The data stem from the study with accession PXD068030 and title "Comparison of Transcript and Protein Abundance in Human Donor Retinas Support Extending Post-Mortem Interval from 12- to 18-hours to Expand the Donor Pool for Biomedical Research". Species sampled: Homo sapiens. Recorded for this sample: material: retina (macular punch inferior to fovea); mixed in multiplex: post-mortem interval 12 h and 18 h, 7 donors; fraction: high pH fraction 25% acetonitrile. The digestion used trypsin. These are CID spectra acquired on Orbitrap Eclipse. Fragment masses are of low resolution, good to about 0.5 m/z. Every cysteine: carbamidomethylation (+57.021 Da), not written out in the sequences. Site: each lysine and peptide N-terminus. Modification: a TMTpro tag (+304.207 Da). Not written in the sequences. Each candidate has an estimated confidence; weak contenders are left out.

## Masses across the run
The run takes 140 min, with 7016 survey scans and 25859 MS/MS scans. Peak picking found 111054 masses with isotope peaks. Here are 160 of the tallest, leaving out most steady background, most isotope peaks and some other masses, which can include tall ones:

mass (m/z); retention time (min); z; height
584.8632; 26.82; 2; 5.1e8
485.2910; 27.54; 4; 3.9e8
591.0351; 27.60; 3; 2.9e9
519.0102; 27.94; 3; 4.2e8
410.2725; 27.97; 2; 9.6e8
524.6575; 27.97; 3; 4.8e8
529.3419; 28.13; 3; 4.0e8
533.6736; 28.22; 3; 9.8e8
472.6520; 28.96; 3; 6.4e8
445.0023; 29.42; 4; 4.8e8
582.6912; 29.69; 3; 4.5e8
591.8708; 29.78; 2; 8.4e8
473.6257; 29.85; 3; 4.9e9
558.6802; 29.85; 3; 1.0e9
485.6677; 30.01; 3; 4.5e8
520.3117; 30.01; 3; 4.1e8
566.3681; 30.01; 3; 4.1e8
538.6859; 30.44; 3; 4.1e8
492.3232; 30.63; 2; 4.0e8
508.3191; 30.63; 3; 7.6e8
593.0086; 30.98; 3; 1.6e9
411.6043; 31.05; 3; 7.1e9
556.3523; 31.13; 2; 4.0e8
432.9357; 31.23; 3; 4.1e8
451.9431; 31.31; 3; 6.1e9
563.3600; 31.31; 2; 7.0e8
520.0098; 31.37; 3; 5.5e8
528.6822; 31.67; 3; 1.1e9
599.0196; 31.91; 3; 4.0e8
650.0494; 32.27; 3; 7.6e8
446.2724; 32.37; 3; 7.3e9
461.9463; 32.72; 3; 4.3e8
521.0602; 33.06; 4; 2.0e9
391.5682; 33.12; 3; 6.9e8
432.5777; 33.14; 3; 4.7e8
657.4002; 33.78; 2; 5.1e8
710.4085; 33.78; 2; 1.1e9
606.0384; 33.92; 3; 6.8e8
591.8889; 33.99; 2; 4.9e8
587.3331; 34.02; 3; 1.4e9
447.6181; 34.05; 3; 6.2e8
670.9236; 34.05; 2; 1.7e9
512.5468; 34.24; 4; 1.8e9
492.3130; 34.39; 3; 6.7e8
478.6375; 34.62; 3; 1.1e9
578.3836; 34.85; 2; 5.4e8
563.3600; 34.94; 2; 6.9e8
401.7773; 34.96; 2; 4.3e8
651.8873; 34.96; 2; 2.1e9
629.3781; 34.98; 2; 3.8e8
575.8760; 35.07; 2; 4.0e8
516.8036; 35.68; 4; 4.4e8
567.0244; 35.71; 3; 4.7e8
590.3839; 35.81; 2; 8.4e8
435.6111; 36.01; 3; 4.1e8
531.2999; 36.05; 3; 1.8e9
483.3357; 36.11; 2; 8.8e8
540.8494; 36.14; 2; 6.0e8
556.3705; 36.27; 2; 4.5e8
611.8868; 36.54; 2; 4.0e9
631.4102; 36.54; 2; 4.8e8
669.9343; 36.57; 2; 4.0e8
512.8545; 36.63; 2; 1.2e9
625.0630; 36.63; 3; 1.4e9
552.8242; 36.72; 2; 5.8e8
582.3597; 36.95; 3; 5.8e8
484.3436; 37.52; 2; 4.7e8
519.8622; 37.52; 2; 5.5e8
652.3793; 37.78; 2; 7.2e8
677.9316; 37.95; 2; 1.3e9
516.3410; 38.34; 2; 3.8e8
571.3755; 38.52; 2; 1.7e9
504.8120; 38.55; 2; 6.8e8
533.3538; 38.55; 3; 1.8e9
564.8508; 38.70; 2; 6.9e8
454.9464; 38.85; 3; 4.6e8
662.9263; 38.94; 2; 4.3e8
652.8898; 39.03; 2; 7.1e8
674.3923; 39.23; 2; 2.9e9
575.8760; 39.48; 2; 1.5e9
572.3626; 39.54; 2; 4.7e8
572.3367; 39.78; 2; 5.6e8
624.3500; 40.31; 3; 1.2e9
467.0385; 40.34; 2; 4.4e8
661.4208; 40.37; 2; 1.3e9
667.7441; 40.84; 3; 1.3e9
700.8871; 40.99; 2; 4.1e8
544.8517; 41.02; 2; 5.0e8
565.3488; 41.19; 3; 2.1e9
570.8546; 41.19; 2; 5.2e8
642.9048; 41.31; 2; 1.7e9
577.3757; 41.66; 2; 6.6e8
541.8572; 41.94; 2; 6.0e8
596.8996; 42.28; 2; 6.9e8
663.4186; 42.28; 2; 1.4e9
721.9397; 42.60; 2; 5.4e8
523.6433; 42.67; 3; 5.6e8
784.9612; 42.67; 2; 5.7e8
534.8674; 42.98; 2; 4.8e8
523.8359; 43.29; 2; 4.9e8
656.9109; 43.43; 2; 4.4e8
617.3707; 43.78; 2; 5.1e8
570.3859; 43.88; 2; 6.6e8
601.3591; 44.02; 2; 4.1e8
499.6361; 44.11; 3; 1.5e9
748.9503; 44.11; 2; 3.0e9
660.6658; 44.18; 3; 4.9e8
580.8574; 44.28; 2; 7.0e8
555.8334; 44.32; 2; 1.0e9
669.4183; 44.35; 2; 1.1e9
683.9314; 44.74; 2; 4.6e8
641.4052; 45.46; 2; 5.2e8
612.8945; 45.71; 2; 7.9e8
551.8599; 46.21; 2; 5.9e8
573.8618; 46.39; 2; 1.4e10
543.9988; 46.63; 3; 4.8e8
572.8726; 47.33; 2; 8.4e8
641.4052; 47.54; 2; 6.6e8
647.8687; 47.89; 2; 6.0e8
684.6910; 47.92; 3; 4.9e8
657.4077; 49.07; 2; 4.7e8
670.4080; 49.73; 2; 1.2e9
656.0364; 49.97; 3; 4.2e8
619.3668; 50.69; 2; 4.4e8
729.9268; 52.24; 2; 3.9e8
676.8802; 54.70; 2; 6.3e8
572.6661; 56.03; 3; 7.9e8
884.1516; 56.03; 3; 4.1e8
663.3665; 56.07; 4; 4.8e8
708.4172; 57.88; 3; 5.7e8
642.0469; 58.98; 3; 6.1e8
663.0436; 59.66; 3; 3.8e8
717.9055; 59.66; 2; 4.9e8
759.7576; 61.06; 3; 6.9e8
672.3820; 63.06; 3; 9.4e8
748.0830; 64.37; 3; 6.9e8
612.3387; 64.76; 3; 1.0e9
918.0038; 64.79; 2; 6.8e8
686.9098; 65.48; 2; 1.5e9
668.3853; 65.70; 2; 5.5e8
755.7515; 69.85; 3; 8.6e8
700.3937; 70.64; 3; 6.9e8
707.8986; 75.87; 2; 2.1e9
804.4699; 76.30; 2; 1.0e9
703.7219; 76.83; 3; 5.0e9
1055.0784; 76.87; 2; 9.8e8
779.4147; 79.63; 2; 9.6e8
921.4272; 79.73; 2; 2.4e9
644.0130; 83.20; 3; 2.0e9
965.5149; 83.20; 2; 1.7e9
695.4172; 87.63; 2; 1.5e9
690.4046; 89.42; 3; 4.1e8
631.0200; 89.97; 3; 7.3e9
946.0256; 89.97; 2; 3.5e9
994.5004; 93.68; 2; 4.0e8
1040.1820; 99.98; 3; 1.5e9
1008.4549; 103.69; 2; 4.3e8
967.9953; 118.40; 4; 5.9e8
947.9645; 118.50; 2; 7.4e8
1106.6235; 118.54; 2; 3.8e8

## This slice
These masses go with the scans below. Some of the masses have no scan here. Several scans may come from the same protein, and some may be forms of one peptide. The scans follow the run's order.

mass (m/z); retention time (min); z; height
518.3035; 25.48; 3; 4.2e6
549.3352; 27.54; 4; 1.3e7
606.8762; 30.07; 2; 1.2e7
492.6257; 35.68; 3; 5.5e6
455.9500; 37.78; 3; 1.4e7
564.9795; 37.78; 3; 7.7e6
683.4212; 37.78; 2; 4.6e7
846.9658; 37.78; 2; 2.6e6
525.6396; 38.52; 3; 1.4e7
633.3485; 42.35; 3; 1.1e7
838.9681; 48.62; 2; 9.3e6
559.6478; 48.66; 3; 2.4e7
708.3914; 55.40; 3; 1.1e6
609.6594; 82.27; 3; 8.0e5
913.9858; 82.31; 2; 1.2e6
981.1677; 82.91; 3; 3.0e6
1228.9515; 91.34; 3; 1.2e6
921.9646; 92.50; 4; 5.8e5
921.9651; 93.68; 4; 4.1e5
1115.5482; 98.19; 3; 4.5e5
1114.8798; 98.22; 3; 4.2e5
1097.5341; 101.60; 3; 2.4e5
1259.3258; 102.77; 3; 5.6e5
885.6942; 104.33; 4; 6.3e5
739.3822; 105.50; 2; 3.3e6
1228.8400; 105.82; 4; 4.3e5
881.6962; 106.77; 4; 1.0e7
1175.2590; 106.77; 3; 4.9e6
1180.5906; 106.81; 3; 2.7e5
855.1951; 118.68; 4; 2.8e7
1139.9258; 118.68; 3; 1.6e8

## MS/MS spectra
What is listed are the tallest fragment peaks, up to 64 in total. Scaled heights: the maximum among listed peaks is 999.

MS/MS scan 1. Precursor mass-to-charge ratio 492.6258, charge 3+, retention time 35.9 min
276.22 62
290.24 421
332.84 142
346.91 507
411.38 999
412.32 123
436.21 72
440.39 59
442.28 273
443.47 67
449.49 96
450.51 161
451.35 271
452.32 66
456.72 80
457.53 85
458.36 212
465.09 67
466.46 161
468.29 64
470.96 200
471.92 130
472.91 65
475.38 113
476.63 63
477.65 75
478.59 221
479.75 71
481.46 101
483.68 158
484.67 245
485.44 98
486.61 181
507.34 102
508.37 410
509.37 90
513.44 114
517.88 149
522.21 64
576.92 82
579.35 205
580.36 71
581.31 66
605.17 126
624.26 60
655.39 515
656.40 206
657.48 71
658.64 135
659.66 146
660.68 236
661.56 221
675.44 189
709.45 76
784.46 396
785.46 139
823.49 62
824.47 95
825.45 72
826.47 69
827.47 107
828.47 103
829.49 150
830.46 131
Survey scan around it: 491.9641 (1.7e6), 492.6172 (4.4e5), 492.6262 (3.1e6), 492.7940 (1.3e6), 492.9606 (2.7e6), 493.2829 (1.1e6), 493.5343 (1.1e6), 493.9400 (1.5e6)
Hits:
* HHLEFGK (firm)
Peak labels:
290.24: b(2) 2+
346.91: b(3) 2+
411.38: b(4) 2+
442.28: b(1)
443.47: b(1) isotope
449.49: y(5) 2+
451.35: y(1)
452.32: y(1) isotope
508.37: y(2)
509.37: y(2) isotope
513.44: b(6) 2+
517.88: y(6) 2+
579.35: b(2)
580.36: b(2) isotope
655.39: y(3)
656.40: y(3) isotope
784.46: y(4)
785.46: y(4) isotope

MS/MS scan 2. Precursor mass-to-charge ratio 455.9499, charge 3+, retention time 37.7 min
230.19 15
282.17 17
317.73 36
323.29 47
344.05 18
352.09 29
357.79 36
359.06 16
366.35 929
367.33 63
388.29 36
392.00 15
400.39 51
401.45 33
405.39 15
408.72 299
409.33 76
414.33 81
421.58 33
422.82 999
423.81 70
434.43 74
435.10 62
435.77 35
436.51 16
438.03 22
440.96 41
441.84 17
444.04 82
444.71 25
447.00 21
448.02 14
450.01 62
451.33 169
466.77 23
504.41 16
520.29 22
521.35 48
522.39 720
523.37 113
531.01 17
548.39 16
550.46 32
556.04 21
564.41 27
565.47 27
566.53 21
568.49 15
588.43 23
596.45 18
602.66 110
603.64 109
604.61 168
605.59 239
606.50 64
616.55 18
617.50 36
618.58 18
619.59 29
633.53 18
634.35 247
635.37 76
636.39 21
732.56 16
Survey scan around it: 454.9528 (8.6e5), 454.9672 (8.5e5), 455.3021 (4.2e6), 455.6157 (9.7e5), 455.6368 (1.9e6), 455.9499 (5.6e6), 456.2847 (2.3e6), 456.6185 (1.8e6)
Hits:
* SQNPLAK (firm)
Peak labels:
366.35: b(4) 2+
422.82: b(5) 2+
451.33: y(1)
520.29: b(2)
522.39: y(2)
523.37: y(2) isotope
634.35: b(3)

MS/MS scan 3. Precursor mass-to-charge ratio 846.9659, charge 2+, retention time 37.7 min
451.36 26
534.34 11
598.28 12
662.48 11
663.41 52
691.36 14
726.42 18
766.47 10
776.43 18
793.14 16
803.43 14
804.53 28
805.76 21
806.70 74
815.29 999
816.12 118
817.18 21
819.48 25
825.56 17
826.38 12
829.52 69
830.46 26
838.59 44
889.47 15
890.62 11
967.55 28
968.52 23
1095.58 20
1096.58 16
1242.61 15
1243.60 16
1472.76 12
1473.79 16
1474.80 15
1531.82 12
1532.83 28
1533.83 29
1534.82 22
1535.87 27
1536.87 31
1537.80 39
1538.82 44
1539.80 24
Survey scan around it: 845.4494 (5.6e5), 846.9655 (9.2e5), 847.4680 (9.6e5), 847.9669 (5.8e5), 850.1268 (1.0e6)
Hits:
* GTNNLYQM[Oxidation]K (good)
Peak labels:
451.36: y(1)
663.41: a(4)
691.36: b(4)
726.42: y(3)
804.53: b(5)
967.55: b(6)
1095.58: b(7)
1096.58: b(7) isotope
1242.61: b(8)

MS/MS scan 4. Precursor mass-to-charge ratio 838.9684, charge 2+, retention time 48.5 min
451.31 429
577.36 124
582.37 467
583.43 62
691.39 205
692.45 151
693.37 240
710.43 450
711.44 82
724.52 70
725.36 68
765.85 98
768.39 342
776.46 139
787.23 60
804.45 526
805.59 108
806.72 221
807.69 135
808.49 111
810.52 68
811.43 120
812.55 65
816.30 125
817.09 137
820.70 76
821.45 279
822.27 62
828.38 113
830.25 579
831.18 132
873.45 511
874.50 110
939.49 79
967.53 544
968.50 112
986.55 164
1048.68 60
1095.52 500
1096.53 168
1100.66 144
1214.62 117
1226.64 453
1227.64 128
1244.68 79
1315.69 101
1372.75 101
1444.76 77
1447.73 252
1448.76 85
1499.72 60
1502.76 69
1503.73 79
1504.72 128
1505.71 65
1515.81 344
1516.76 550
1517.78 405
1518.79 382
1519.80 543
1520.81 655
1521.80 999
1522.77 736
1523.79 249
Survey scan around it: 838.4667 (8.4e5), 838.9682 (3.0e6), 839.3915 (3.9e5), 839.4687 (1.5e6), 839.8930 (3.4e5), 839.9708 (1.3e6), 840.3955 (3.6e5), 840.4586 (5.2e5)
Compared with scan 3, this peptide measures about 16.00 Da lighter. Shared peaks include that scan's b(4), b(5), b(6), b(7) and y(1). Moved by the same mass: that scan's b(8) to 1226.64, y(3) to 710.43.
Hits:
* GTNNLYQMK (firm)
Peak labels:
451.31: y(1)
577.36: b(3)
582.37: y(2)
583.43: y(2) isotope
691.39: b(4)
693.37: y(3)-NH3
710.43: y(3)
711.44: y(3) isotope
776.46: a(5)
804.45: b(5)
805.59: b(5) isotope
830.25: p-H2O 2+
873.45: y(4)
874.50: y(4) isotope
939.49: a(6)
967.53: b(6)
968.50: b(6) isotope
986.55: y(5)
1095.52: b(7)
1096.53: b(7) isotope
1100.66: y(6)
1214.62: y(7)
1226.64: b(8)
1227.64: b(8) isotope
1315.69: y(8)

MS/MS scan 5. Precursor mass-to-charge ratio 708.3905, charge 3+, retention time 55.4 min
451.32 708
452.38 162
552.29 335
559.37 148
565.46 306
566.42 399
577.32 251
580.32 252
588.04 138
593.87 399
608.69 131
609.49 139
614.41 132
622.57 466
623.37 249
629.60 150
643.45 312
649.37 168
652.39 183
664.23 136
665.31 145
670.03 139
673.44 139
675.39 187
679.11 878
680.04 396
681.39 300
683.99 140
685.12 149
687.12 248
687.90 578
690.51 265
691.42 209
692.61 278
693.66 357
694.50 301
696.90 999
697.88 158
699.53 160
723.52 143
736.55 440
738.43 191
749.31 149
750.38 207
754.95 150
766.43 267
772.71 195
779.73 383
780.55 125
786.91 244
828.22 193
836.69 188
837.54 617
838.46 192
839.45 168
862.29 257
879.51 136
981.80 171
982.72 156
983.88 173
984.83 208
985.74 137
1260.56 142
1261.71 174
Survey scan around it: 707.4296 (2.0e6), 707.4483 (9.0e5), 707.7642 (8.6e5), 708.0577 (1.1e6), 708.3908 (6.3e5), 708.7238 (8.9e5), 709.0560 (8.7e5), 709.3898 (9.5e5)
Hits: none found

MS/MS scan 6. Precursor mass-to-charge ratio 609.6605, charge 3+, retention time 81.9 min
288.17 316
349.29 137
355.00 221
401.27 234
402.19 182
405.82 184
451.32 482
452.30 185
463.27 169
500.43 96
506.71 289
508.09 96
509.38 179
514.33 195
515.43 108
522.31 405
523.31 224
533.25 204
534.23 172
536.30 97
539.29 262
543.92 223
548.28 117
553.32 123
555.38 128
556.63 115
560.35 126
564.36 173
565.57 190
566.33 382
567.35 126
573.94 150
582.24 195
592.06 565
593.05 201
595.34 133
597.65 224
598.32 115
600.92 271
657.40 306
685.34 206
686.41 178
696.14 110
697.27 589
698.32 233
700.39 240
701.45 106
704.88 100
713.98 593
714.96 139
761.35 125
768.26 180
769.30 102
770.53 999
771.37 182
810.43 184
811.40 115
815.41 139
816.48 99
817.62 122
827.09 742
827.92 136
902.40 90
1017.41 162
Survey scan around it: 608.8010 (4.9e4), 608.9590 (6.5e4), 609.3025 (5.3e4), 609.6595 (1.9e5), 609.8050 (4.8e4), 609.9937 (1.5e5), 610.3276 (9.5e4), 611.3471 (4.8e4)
Hits:
* NFMLDSN[Deamidated]GELLIR (firm)
Peak labels:
288.17: y(2)
401.27: y(3)
506.71: b(6) 2+
509.38: y(9) 2+
514.33: y(4)
548.28: b(2)-H2O
564.36: b(7) 2+
566.33: b(2)
567.35: b(2) isotope
657.40: b(9) 2+
697.27: b(3)
698.32: b(3) isotope
700.39: y(6)
701.45: y(6) isotope
704.88: y(12) 2+ or b(10)-H2O 2+
713.98: b(10) 2+
770.53: b(11) 2+
810.43: b(4)
811.40: b(4) isotope
815.41: y(7)
827.09: b(12) 2+
902.40: y(8)
1017.41: y(9)

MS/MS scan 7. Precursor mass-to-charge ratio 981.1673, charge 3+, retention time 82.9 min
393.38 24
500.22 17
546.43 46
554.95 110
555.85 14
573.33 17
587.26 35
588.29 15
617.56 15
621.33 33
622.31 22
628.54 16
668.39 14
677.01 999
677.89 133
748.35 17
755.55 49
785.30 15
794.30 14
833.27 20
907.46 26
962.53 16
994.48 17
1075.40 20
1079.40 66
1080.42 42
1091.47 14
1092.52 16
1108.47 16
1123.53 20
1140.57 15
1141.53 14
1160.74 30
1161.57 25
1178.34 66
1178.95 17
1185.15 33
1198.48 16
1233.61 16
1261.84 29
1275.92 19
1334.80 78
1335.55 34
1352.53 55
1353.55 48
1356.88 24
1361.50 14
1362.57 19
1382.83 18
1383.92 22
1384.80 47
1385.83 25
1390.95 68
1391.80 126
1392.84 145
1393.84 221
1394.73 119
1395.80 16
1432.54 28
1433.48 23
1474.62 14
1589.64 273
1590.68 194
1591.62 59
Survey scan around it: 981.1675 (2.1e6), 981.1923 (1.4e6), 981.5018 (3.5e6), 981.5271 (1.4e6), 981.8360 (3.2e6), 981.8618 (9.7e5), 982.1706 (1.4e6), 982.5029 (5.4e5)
Hits:
* STEATLSFGYLDPFPPEERPEVR (firm)
Peak labels:
393.38: y(6) 2+
554.95: y(9) 2+
677.01: y(11) 2+
907.46: b(6)
1123.53: b(8)-H2O
1160.74: y(20) 2+
1352.53: y(11)
1353.55: y(11) isotope
1589.64: b(12)
1590.68: b(12) isotope

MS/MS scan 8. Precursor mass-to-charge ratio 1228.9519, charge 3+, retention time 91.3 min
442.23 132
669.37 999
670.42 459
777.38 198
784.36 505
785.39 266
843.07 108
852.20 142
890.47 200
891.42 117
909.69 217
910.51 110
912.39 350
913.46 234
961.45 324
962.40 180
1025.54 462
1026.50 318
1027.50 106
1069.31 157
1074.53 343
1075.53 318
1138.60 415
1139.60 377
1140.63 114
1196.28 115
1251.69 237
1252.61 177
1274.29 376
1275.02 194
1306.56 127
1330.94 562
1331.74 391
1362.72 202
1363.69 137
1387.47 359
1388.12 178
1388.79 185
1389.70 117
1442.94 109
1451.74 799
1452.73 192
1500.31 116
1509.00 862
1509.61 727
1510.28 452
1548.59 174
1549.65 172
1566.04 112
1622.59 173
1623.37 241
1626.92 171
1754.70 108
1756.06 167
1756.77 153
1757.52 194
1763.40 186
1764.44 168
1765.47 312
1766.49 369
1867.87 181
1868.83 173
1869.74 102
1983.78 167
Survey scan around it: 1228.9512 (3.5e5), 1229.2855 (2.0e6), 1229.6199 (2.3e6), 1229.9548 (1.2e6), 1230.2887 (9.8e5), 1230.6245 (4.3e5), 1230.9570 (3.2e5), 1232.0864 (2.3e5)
Hits:
* ETGANLAICQWGFDDEANHLLLQN[Deamidated]NLPAVR (good)
* ETGANLAICQWGFDDEANHLLLQNN[Deamidated]LPAVR (speculative)
Too few site-determining ions to place the modification firmly.
Peak labels for the leading candidate:
442.23: y(4)
669.37: y(6)
670.42: y(6) isotope
777.38: b(5)
784.36: y(7)
785.39: y(7) isotope
843.07: y(15)-H2O 2+
852.20: y(15) 2+
890.47: b(6)
891.42: b(6) isotope
909.69: y(16) 2+
912.39: y(8)
913.46: y(8) isotope
961.45: b(7)
962.40: b(7) isotope
1025.54: y(9)
1026.50: y(9) isotope
1069.31: y(19) 2+
1074.53: b(8)
1138.60: y(10)
1139.60: y(10) isotope
1251.69: y(11)
1252.61: y(11) isotope
1274.29: b(20) 2+
1306.56: y(22) 2+
1330.94: b(21) 2+
1362.72: y(23) 2+ or b(10)
1387.47: b(22) 2+
1388.79: y(12)
1389.70: y(12) isotope
1509.00: b(24) 2+
1548.59: b(11)
1549.65: b(11) isotope
1566.04: b(25) 2+
1622.59: b(26) 2+
1756.06: b(29) 2+
1867.87: b(14)
1868.83: b(14) isotope

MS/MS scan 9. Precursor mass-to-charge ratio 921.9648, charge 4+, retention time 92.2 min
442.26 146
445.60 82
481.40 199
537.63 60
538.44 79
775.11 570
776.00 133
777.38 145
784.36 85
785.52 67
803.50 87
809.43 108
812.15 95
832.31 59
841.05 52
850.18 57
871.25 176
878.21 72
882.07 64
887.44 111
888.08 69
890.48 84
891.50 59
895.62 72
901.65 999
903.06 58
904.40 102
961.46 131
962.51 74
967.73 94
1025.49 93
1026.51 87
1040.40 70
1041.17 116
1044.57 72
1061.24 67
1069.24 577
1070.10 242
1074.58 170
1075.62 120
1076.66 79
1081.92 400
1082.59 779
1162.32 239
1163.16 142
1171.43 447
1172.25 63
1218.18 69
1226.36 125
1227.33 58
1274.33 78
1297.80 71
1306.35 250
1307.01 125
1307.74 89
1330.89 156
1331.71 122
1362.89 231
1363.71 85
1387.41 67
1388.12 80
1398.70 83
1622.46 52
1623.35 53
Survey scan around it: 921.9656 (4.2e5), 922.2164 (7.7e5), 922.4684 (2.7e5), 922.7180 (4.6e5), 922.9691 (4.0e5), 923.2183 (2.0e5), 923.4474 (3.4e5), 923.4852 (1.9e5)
Same neutral mass as scan 8, in a different charge state. A modification may sit on another residue here, which would move the fragments between the two sites. Shared peaks include scan 8's b(21) 2+, b(22) 2+, b(26) 2+, y(4), y(7), y(9), y(19) 2+ and y(22) 2+.
Hits:
* ETGANLAICQWGFDDEANHLLLQNN[Deamidated]LPAVR (tentative)
* ETGANLAICQWGFDDEANHLLLQN[Deamidated]NLPAVR (speculative)
Too few site-determining ions to place the modification firmly.
Peak labels for the leading candidate:
442.26: y(4)
481.40: b(7) 2+
775.11: y(20) 3+ or b(11) 2+
777.38: b(5)
784.36: y(7)
803.50: b(12) 2+
871.25: y(22) 3+
890.48: b(6)
891.50: b(6) isotope
961.46: b(7)
962.51: b(7) isotope
1025.49: y(9)
1040.40: y(18) 2+
1069.24: y(19) 2+
1074.58: b(8)
1075.62: b(8) isotope
1162.32: y(20) 2+
1226.36: y(21) 2+
1274.33: b(20) 2+
1306.35: y(22) 2+
1330.89: b(21) 2+
1362.89: y(23) 2+
1387.41: b(22) 2+
1622.46: b(26) 2+

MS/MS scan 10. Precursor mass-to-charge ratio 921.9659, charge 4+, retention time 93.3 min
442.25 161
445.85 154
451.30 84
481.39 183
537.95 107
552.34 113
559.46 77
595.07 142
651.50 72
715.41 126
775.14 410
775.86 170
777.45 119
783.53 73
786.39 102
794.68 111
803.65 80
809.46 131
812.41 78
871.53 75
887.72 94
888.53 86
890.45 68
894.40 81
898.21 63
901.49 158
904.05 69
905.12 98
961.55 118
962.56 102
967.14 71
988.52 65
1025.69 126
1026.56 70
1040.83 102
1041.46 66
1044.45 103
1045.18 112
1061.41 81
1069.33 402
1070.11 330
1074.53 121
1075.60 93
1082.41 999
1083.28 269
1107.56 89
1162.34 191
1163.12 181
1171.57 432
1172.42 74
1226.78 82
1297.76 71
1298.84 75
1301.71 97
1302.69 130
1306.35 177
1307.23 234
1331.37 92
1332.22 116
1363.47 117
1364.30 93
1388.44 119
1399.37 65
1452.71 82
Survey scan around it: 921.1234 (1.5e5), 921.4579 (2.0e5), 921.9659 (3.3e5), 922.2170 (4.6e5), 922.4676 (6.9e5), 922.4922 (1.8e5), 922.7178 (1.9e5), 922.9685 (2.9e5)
Hits:
* ETGANLAICQWGFDDEANHLLLQ[Deamidated]NNLPAVR (speculative)
* ETGANLAICQWGFDDEAN[Deamidated]HLLLQNNLPAVR (speculative)
* ETGANLAICQWGFDDEANHLLLQN[Deamidated]NLPAVR (speculative)
* ETGANLAICQWGFDDEANHLLLQNN[Deamidated]LPAVR (speculative)
Too few site-determining ions to place the modification firmly.
Peak labels for the leading candidate:
442.25: y(4)
651.50: y(6)-H2O
775.14: y(20) 3+ or b(11) 2+
777.45: b(5)
783.53: y(7)
890.45: b(6)
894.40: y(8)-H2O
961.55: b(7)
967.14: y(17) 2+
1025.69: y(9)
1026.56: y(9) isotope
1040.83: y(18) 2+
1069.33: y(19) 2+
1074.53: b(8)
1075.60: b(8) isotope
1162.34: y(20) 2+
1306.35: y(22) 2+

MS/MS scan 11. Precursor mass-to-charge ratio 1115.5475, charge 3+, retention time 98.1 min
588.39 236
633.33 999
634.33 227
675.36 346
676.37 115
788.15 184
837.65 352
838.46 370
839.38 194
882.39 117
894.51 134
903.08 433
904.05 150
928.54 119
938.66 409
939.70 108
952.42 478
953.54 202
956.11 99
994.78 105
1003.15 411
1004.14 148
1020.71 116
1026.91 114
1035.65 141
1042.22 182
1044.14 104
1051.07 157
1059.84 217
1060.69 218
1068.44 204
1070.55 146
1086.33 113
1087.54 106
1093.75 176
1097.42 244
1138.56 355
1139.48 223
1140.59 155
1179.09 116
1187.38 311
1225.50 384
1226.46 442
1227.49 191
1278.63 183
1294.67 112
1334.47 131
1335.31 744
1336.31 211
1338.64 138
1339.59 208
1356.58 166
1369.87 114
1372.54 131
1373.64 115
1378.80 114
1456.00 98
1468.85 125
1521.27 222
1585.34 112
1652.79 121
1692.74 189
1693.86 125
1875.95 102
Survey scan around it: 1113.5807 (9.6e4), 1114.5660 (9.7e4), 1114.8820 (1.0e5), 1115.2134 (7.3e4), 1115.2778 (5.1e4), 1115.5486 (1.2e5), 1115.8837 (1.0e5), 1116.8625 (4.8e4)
Hits:
* QTVPASDQEMNSVLAELSWNYSGDLGAR picked at isotope +2 (tentative)
* QTVPASDQEMNSVLAELSWN[Deamidated]YSGDLGAR picked at isotope +1 (speculative)
* Q[Deamidated]TVPASDQEMNSVLAELSWNYSGDLGAR picked at isotope +1 (speculative)
The 1 Da shift has two readings: isotope or deamidation.
Peak labels for the leading candidate:
588.39: y(6)
633.33: b(3)
634.33: b(3) isotope
675.36: y(7)
676.37: y(7) isotope
838.46: y(8)
839.38: y(8) isotope
903.08: b(14) 2+
938.66: b(15) 2+
952.42: y(9)
953.54: y(9) isotope
1003.15: b(16) 2+
1042.22: y(19) 2+
1059.84: b(17) 2+
1138.56: y(10)
1139.48: y(10) isotope
1187.38: b(19)-H2O 2+
1225.50: y(11)
1338.64: y(12)
1456.00: y(27) 2+
1875.95: b(15)

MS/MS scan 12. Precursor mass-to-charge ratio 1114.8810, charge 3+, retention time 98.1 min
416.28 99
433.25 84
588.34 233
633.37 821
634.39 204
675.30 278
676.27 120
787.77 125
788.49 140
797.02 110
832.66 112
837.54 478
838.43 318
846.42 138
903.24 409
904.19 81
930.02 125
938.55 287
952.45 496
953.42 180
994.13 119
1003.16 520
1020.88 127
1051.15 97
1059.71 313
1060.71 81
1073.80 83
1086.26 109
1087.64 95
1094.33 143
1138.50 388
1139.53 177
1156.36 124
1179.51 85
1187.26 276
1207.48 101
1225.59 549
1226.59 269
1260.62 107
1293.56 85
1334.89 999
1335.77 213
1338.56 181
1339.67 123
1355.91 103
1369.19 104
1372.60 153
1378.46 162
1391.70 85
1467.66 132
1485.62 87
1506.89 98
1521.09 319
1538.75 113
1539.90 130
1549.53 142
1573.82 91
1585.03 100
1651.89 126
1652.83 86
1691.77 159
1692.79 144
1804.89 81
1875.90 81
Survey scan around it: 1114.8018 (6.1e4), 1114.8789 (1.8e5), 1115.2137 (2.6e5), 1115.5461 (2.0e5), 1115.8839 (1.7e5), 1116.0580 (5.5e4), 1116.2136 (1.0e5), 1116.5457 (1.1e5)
Hits:
* QTVPASDQEMNSVLAELSWNYSGDLGAR (firm)
Peak labels:
416.28: y(4)
433.25: b(1)
588.34: y(6)
633.37: b(3)
634.39: b(3) isotope
675.30: y(7)
676.27: y(7) isotope
797.02: b(12) 2+
838.43: y(8)
846.42: b(13) 2+
903.24: b(14) 2+
938.55: b(15) 2+
952.45: y(9)
953.42: y(9) isotope
994.13: b(16)-H2O 2+
1003.16: b(16) 2+
1059.71: b(17) 2+
1138.50: y(10)
1139.53: y(10) isotope
1187.26: b(19)-H2O 2+
1207.48: y(11)-H2O
1225.59: y(11)
1226.59: y(11) isotope
1260.62: b(9)
1334.89: b(21) 2+
1338.56: y(12)
1339.67: y(12) isotope
1355.91: y(25) 2+
1369.19: b(22)-H2O 2+
1378.46: b(22) 2+
1391.70: b(10)
1467.66: y(13)
1521.09: b(25) 2+
1538.75: y(14)
1539.90: y(14) isotope
1549.53: b(26) 2+
1585.03: b(27) 2+
1651.89: y(15)
1652.83: y(15) isotope
1691.77: b(13)
1692.79: b(13) isotope
1804.89: b(14)
1875.90: b(15)

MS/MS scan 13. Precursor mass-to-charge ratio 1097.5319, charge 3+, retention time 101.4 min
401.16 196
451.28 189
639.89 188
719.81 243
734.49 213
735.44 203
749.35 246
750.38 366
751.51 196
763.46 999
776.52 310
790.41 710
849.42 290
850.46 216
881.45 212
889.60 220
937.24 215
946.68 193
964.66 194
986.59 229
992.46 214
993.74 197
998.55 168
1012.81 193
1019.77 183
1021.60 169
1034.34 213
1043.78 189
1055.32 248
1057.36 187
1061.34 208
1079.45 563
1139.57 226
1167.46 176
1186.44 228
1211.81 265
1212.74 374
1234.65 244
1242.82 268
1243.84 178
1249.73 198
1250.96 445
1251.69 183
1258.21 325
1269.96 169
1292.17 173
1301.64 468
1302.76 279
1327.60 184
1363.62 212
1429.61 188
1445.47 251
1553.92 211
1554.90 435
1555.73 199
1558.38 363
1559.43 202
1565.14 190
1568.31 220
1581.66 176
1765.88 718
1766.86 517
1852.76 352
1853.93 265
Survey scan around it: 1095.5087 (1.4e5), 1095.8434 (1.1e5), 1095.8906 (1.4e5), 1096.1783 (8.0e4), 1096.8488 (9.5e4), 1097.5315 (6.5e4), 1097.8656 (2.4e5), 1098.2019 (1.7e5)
Hits:
* EAAVDFSNYHSPSSMEESEIIFDLLR (firm)
Peak labels:
401.16: y(3)
719.81: b(10) 2+
763.46: b(11) 2+
776.52: y(6)
790.41: b(5)
889.60: y(7)
964.66: b(15) 2+
986.59: y(17)-H2O 2+
1234.65: y(10)
1250.96: y(21) 2+
1258.21: b(20) 2+
1301.64: b(9)
1302.76: b(9) isotope
1363.62: y(11)
1429.61: y(25) 2+
1581.66: y(13)
1765.88: y(15)
1766.86: y(15) isotope
1852.76: y(16)
1853.93: y(16) isotope

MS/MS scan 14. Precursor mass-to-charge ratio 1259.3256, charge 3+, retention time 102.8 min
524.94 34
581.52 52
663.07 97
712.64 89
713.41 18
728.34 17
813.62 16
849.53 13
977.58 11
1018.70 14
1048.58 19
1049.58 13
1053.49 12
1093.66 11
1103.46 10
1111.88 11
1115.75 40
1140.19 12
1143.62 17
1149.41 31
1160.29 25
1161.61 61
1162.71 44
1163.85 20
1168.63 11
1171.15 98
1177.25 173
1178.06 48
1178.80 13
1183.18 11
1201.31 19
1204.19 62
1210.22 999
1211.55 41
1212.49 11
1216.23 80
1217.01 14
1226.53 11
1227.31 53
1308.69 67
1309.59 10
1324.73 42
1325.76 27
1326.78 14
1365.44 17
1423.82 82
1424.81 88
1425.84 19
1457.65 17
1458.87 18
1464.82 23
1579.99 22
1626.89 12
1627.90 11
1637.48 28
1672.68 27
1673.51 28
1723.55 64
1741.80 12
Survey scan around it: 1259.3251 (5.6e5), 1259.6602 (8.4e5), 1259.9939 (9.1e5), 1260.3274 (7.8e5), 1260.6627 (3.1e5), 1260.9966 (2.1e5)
Hits:
* GSITSVQAIYVPADDLTDPAPATTFAHLDATTVL (good)
Peak labels:
524.94: b(8) 2+
663.07: b(10) 2+ or b(4)
712.64: b(11) 2+
1115.75: b(19)-H2O 2+
1160.29: b(20) 2+
1161.61: b(9)
1162.71: b(9) isotope
1177.25: y(23) 2+
1324.73: b(10)
1325.76: b(10) isotope
1423.82: b(11)
1424.81: b(11) isotope
1672.68: b(30) 2+

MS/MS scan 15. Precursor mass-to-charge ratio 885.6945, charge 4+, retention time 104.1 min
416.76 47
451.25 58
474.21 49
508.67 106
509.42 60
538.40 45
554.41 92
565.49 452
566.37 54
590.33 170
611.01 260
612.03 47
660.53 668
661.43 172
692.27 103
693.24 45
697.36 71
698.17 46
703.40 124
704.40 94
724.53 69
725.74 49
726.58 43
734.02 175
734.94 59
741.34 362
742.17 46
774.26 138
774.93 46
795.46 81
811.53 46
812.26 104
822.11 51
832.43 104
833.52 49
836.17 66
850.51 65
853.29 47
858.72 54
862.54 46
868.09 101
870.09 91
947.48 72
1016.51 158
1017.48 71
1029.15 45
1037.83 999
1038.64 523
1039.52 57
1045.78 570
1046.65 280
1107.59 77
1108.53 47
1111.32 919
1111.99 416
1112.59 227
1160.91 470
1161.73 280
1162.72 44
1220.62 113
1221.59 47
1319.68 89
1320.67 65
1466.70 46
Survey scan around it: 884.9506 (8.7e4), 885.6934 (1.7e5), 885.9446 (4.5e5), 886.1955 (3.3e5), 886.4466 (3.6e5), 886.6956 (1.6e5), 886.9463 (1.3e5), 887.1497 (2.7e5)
Hits:
* DAVLEDCLVMPDQEIVFPLDM[Oxidation]GIVGHVAH (tentative)
* DAVLEDCLVM[Oxidation]PDQEIVFPLDMGIVGHVAH (speculative)
Too few site-determining ions to place the modification firmly.
Peak labels for the leading candidate:
554.41: b(7) 2+
590.33: b(3)
611.01: b(8) 2+
660.53: b(9) 2+
703.40: b(4)
741.34: y(20) 3+
774.26: y(21) 3+ or b(11) 2+
832.43: b(5)
833.52: b(5) isotope
947.48: b(6)
1045.78: y(19) 2+
1107.59: b(7)
1108.53: b(7) isotope
1111.32: y(20) 2+
1160.91: y(21) 2+
1220.62: b(8)
1221.59: b(8) isotope
1319.68: b(9)
1320.67: b(9) isotope
1466.70: y(26)-H2O 2+

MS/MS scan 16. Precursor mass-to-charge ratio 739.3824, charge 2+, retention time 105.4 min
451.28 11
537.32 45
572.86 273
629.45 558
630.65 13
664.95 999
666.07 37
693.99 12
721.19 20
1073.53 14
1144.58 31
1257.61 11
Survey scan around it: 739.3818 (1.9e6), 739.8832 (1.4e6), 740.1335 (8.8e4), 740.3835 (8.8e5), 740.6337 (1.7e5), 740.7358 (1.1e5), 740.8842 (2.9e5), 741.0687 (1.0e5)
Hits:
* YFTDLEALAM (good)
Peak labels:
572.86: b(7) 2+
1073.53: b(6)
1144.58: b(7)
1257.61: b(8)

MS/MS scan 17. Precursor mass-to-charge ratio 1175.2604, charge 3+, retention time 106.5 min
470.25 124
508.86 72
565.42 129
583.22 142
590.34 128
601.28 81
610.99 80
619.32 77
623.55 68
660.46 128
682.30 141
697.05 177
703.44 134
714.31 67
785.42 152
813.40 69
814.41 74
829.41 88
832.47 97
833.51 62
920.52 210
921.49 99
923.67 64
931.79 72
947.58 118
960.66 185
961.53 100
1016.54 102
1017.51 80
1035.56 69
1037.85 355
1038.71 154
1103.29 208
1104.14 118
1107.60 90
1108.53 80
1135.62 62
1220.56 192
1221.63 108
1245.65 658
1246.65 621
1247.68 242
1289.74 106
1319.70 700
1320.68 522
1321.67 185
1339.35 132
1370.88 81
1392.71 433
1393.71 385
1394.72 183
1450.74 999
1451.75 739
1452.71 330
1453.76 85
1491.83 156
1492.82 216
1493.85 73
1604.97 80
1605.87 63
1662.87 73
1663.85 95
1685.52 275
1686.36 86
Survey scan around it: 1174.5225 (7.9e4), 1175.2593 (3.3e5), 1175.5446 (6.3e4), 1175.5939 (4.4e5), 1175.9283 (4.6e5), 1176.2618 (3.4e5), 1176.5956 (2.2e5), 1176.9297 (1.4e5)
Hits:
* DAVLEDCLVMPDQEIVFPLDMGIVGHVAH (firm)
Peak labels:
590.34: b(3)
601.28: y(6)-H2O
610.99: b(8) 2+
619.32: y(6)
623.55: y(12) 2+
697.05: y(13) 2+
703.44: b(4)
814.41: b(5)-H2O
832.47: b(5)
833.51: b(5) isotope
920.52: y(9)
921.49: y(9) isotope
931.79: y(17) 2+
947.58: b(6)
960.66: b(14) 2+
1035.56: y(10)
1037.85: y(19) 2+
1103.29: y(20) 2+
1107.60: b(7)
1108.53: b(7) isotope
1220.56: b(8)
1221.63: b(8) isotope
1245.65: y(12)
1246.65: y(12) isotope
1319.70: b(9)
1320.68: b(9) isotope
1392.71: y(13)
1393.71: y(13) isotope
1450.74: b(10)
1451.75: b(10) isotope
1491.83: y(14)
1604.97: y(15)
1605.87: y(15) isotope
1662.87: b(12)

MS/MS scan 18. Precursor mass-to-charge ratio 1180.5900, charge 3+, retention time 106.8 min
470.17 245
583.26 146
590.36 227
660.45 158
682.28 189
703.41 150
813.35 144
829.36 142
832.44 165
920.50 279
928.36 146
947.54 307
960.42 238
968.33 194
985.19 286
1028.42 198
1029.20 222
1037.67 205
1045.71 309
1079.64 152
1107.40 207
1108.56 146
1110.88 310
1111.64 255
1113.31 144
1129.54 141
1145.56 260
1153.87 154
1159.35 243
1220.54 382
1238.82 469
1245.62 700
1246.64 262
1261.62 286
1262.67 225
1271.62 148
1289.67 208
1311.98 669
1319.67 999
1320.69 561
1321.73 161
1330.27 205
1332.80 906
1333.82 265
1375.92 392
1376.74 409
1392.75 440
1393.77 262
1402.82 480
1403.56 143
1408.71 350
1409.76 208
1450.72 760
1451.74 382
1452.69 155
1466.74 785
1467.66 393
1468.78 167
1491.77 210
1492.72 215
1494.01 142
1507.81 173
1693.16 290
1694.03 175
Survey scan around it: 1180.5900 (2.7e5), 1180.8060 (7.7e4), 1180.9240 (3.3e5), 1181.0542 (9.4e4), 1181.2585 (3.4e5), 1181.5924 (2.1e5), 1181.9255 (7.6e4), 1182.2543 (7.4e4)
Hits:
* DAVLEDCLVM[Oxidation]PDQEIVFPLDMGIVGHVAH (tentative)
* DAVLEDCLVMPDQEIVFPLDM[Oxidation]GIVGHVAH (speculative)
* DAVLEDCLVMP[Oxidation]DQEIVFPLDMGIVGHVAH (speculative)
* DAVLEDCLVMPDQEIVFP[Oxidation]LDMGIVGHVAH (speculative)
Too few site-determining ions to place the modification firmly.
Peak labels for the leading candidate:
590.36: b(3)
703.41: b(4)
832.44: b(5)
920.50: y(9)
947.54: b(6)
968.33: b(14) 2+
1037.67: y(19) 2+
1107.40: b(7)
1108.56: b(7) isotope
1110.88: y(20) 2+
1220.54: b(8)
1245.62: y(12)
1246.64: y(12) isotope
1319.67: b(9)
1320.69: b(9) isotope
1375.92: b(21) 2+
1392.75: y(13)
1393.77: y(13) isotope
1466.74: b(10)
1467.66: b(10) isotope
1491.77: y(14)
1492.72: y(14) isotope
1693.16: b(28) 2+

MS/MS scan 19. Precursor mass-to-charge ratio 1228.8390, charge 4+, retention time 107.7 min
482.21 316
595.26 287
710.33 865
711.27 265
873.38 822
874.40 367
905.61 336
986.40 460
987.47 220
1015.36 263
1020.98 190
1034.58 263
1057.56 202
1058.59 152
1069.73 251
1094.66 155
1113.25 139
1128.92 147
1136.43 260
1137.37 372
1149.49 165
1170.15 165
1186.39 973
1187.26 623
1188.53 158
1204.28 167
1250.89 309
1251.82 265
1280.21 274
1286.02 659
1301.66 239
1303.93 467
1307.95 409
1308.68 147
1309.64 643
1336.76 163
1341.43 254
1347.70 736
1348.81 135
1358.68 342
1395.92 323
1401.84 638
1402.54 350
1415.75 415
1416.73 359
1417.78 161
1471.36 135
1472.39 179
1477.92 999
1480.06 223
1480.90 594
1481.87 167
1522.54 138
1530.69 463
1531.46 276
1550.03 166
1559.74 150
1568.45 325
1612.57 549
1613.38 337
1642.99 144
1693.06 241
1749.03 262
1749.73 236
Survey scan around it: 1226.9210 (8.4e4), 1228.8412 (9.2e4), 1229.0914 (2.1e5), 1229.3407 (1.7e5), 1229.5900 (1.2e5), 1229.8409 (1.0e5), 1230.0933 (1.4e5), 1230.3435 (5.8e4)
Hits:
* VSDTVVEPYNATLSIHQLVENTDETYCIDNEALYDICFR picked at isotope +1 (fair)
* VSDTVVEPYNATLSIHQLVENTDETYCIDN[Deamidated]EALYDICFR (speculative)
Peak labels for the leading candidate:
482.21: y(3)
595.26: y(4)
710.33: y(5)
711.27: y(5) isotope
873.38: y(6)
874.40: y(6) isotope
905.61: b(6)
986.40: y(7)
987.47: y(7) isotope
1034.58: b(7)
1057.56: y(8)
1058.59: y(8) isotope
1149.49: y(18) 2+
1186.39: b(19) 2+ or y(9)
1250.89: b(20) 2+
1307.95: b(21) 2+
1358.68: b(22) 2+
1402.54: y(35) 3+
1415.75: y(11) or b(23) 2+
1471.36: b(24)-H2O 2+
1530.69: b(25) 2+
1612.57: b(26) 2+
1749.03: b(28) 2+

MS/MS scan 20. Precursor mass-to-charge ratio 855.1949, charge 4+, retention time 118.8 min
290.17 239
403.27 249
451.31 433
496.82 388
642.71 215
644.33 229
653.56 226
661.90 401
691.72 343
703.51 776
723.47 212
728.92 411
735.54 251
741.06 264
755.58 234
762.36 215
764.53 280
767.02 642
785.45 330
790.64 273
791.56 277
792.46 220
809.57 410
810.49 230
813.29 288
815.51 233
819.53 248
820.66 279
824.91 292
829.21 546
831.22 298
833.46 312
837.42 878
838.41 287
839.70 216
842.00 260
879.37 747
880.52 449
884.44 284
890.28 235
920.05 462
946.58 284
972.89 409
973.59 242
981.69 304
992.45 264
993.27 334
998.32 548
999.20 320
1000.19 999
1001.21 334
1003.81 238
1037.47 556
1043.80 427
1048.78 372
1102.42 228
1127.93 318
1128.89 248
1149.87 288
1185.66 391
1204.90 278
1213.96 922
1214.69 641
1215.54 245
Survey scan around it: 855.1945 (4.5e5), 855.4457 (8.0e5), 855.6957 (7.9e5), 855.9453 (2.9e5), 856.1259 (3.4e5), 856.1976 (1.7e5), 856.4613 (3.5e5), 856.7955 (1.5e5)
Hits:
* SQDDEIGDGTTGVVVLAGALLEEAEQLLDR (firm)
Peak labels:
290.17: y(2)
403.27: y(3)
644.33: y(5)
728.92: y(13) 2+
764.53: y(14) 2+
879.37: b(5)
880.52: b(5) isotope
920.05: y(17) 2+
973.59: y(8)
981.69: b(17) 2+
992.45: b(6)
998.32: y(19) 2+
1048.78: y(20) 2+
1102.42: y(9) or b(20) 2+
1127.93: y(22) 2+
1149.87: b(21)-H2O 2+
1213.96: y(24) 2+

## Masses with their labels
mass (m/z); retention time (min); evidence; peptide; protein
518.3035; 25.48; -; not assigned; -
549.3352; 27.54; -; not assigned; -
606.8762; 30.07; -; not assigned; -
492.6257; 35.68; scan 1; HHLEFGK; PDE6A (or a close relative)
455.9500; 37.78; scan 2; SQNPLAK; PDE6A (or a close relative)
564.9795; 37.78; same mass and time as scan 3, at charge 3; GTNNLYQM[Oxidation]K; PDE6A (or a close relative)
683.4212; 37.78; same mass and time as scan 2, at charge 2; SQNPLAK; PDE6A (or a close relative)
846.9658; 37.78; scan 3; GTNNLYQM[Oxidation]K; PDE6A (or a close relative)
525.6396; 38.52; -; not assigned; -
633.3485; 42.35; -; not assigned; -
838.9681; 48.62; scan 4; GTNNLYQMK; PDE6A (or a close relative)
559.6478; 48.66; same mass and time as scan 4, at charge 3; GTNNLYQMK; PDE6A (or a close relative)
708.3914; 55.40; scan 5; not assigned; -
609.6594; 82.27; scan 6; NFMLDSN[Deamidated]GELLIR; CNTN1
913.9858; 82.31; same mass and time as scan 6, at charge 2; NFMLDSN[Deamidated]GELLIR; CNTN1
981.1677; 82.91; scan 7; STEATLSFGYLDPFPPEERPEVR; CNTN1
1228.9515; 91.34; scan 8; ETGANLAICQWGFDDEANHLLLQN[Deamidated]NLPAVR (site uncertain); CCT5
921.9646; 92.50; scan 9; ETGANLAICQWGFDDEANHLLLQNN[Deamidated]LPAVR (site uncertain); CCT5
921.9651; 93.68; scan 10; ETGANLAICQWGFDDEANHLLLQ[Deamidated]NNLPAVR (only a guess); CCT5, if the peptide is right
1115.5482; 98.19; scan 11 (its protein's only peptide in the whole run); QTVPASDQEMNSVLAELSWNYSGDLGAR picked at isotope +2 (uncertain); PLXNB1 (rests on one peptide)
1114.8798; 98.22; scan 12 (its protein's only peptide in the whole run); QTVPASDQEMNSVLAELSWNYSGDLGAR; PLXNB1 (rests on one peptide)
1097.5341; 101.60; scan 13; EAAVDFSNYHSPSSMEESEIIFDLLR; PDE6A
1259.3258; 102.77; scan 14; GSITSVQAIYVPADDLTDPAPATTFAHLDATTVL; ATP5F1B
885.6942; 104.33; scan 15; DAVLEDCLVMPDQEIVFPLDM[Oxidation]GIVGHVAH (site uncertain); PDE6A
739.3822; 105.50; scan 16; YFTDLEALAM; PDE6A
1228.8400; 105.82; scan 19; VSDTVVEPYNATLSIHQLVENTDETYCIDNEALYDICFR picked at isotope +1 (uncertain); TUBB3, if the peptide is right
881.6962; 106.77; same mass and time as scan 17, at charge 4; DAVLEDCLVMPDQEIVFPLDMGIVGHVAH; PDE6A
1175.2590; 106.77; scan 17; DAVLEDCLVMPDQEIVFPLDMGIVGHVAH; PDE6A
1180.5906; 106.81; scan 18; DAVLEDCLVM[Oxidation]PDQEIVFPLDMGIVGHVAH (site uncertain); PDE6A
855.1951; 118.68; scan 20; SQDDEIGDGTTGVVVLAGALLEEAEQLLDR; CCT5
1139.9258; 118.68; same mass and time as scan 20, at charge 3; SQDDEIGDGTTGVVVLAGALLEEAEQLLDR; CCT5

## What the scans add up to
- Scans 1, 2, 3, 4, 13, 15, 16, 17 and 18: 6 peptides of Rod cGMP-specific 3',5'-cyclic phosphodiesterase subunit alpha (PDE6A, P16499). These scans cover residues 41-66, 118-146, 583-592, 605-620 and 630-636 of its 860 residues. 3 of the peptides could also come from a close relative.
- Scans 6 and 7: 2 peptides of Contactin-1 (CNTN1, Q12860). These scans cover residues 125-147 and 559-571 of its 1018 residues.
- Scans 8, 9 and 20: 2 peptides of T-complex protein 1 subunit epsilon (CCT5, P48643). These scans cover residues 97-126 and 294-323 of its 541 residues. Scan 10 may belong here too.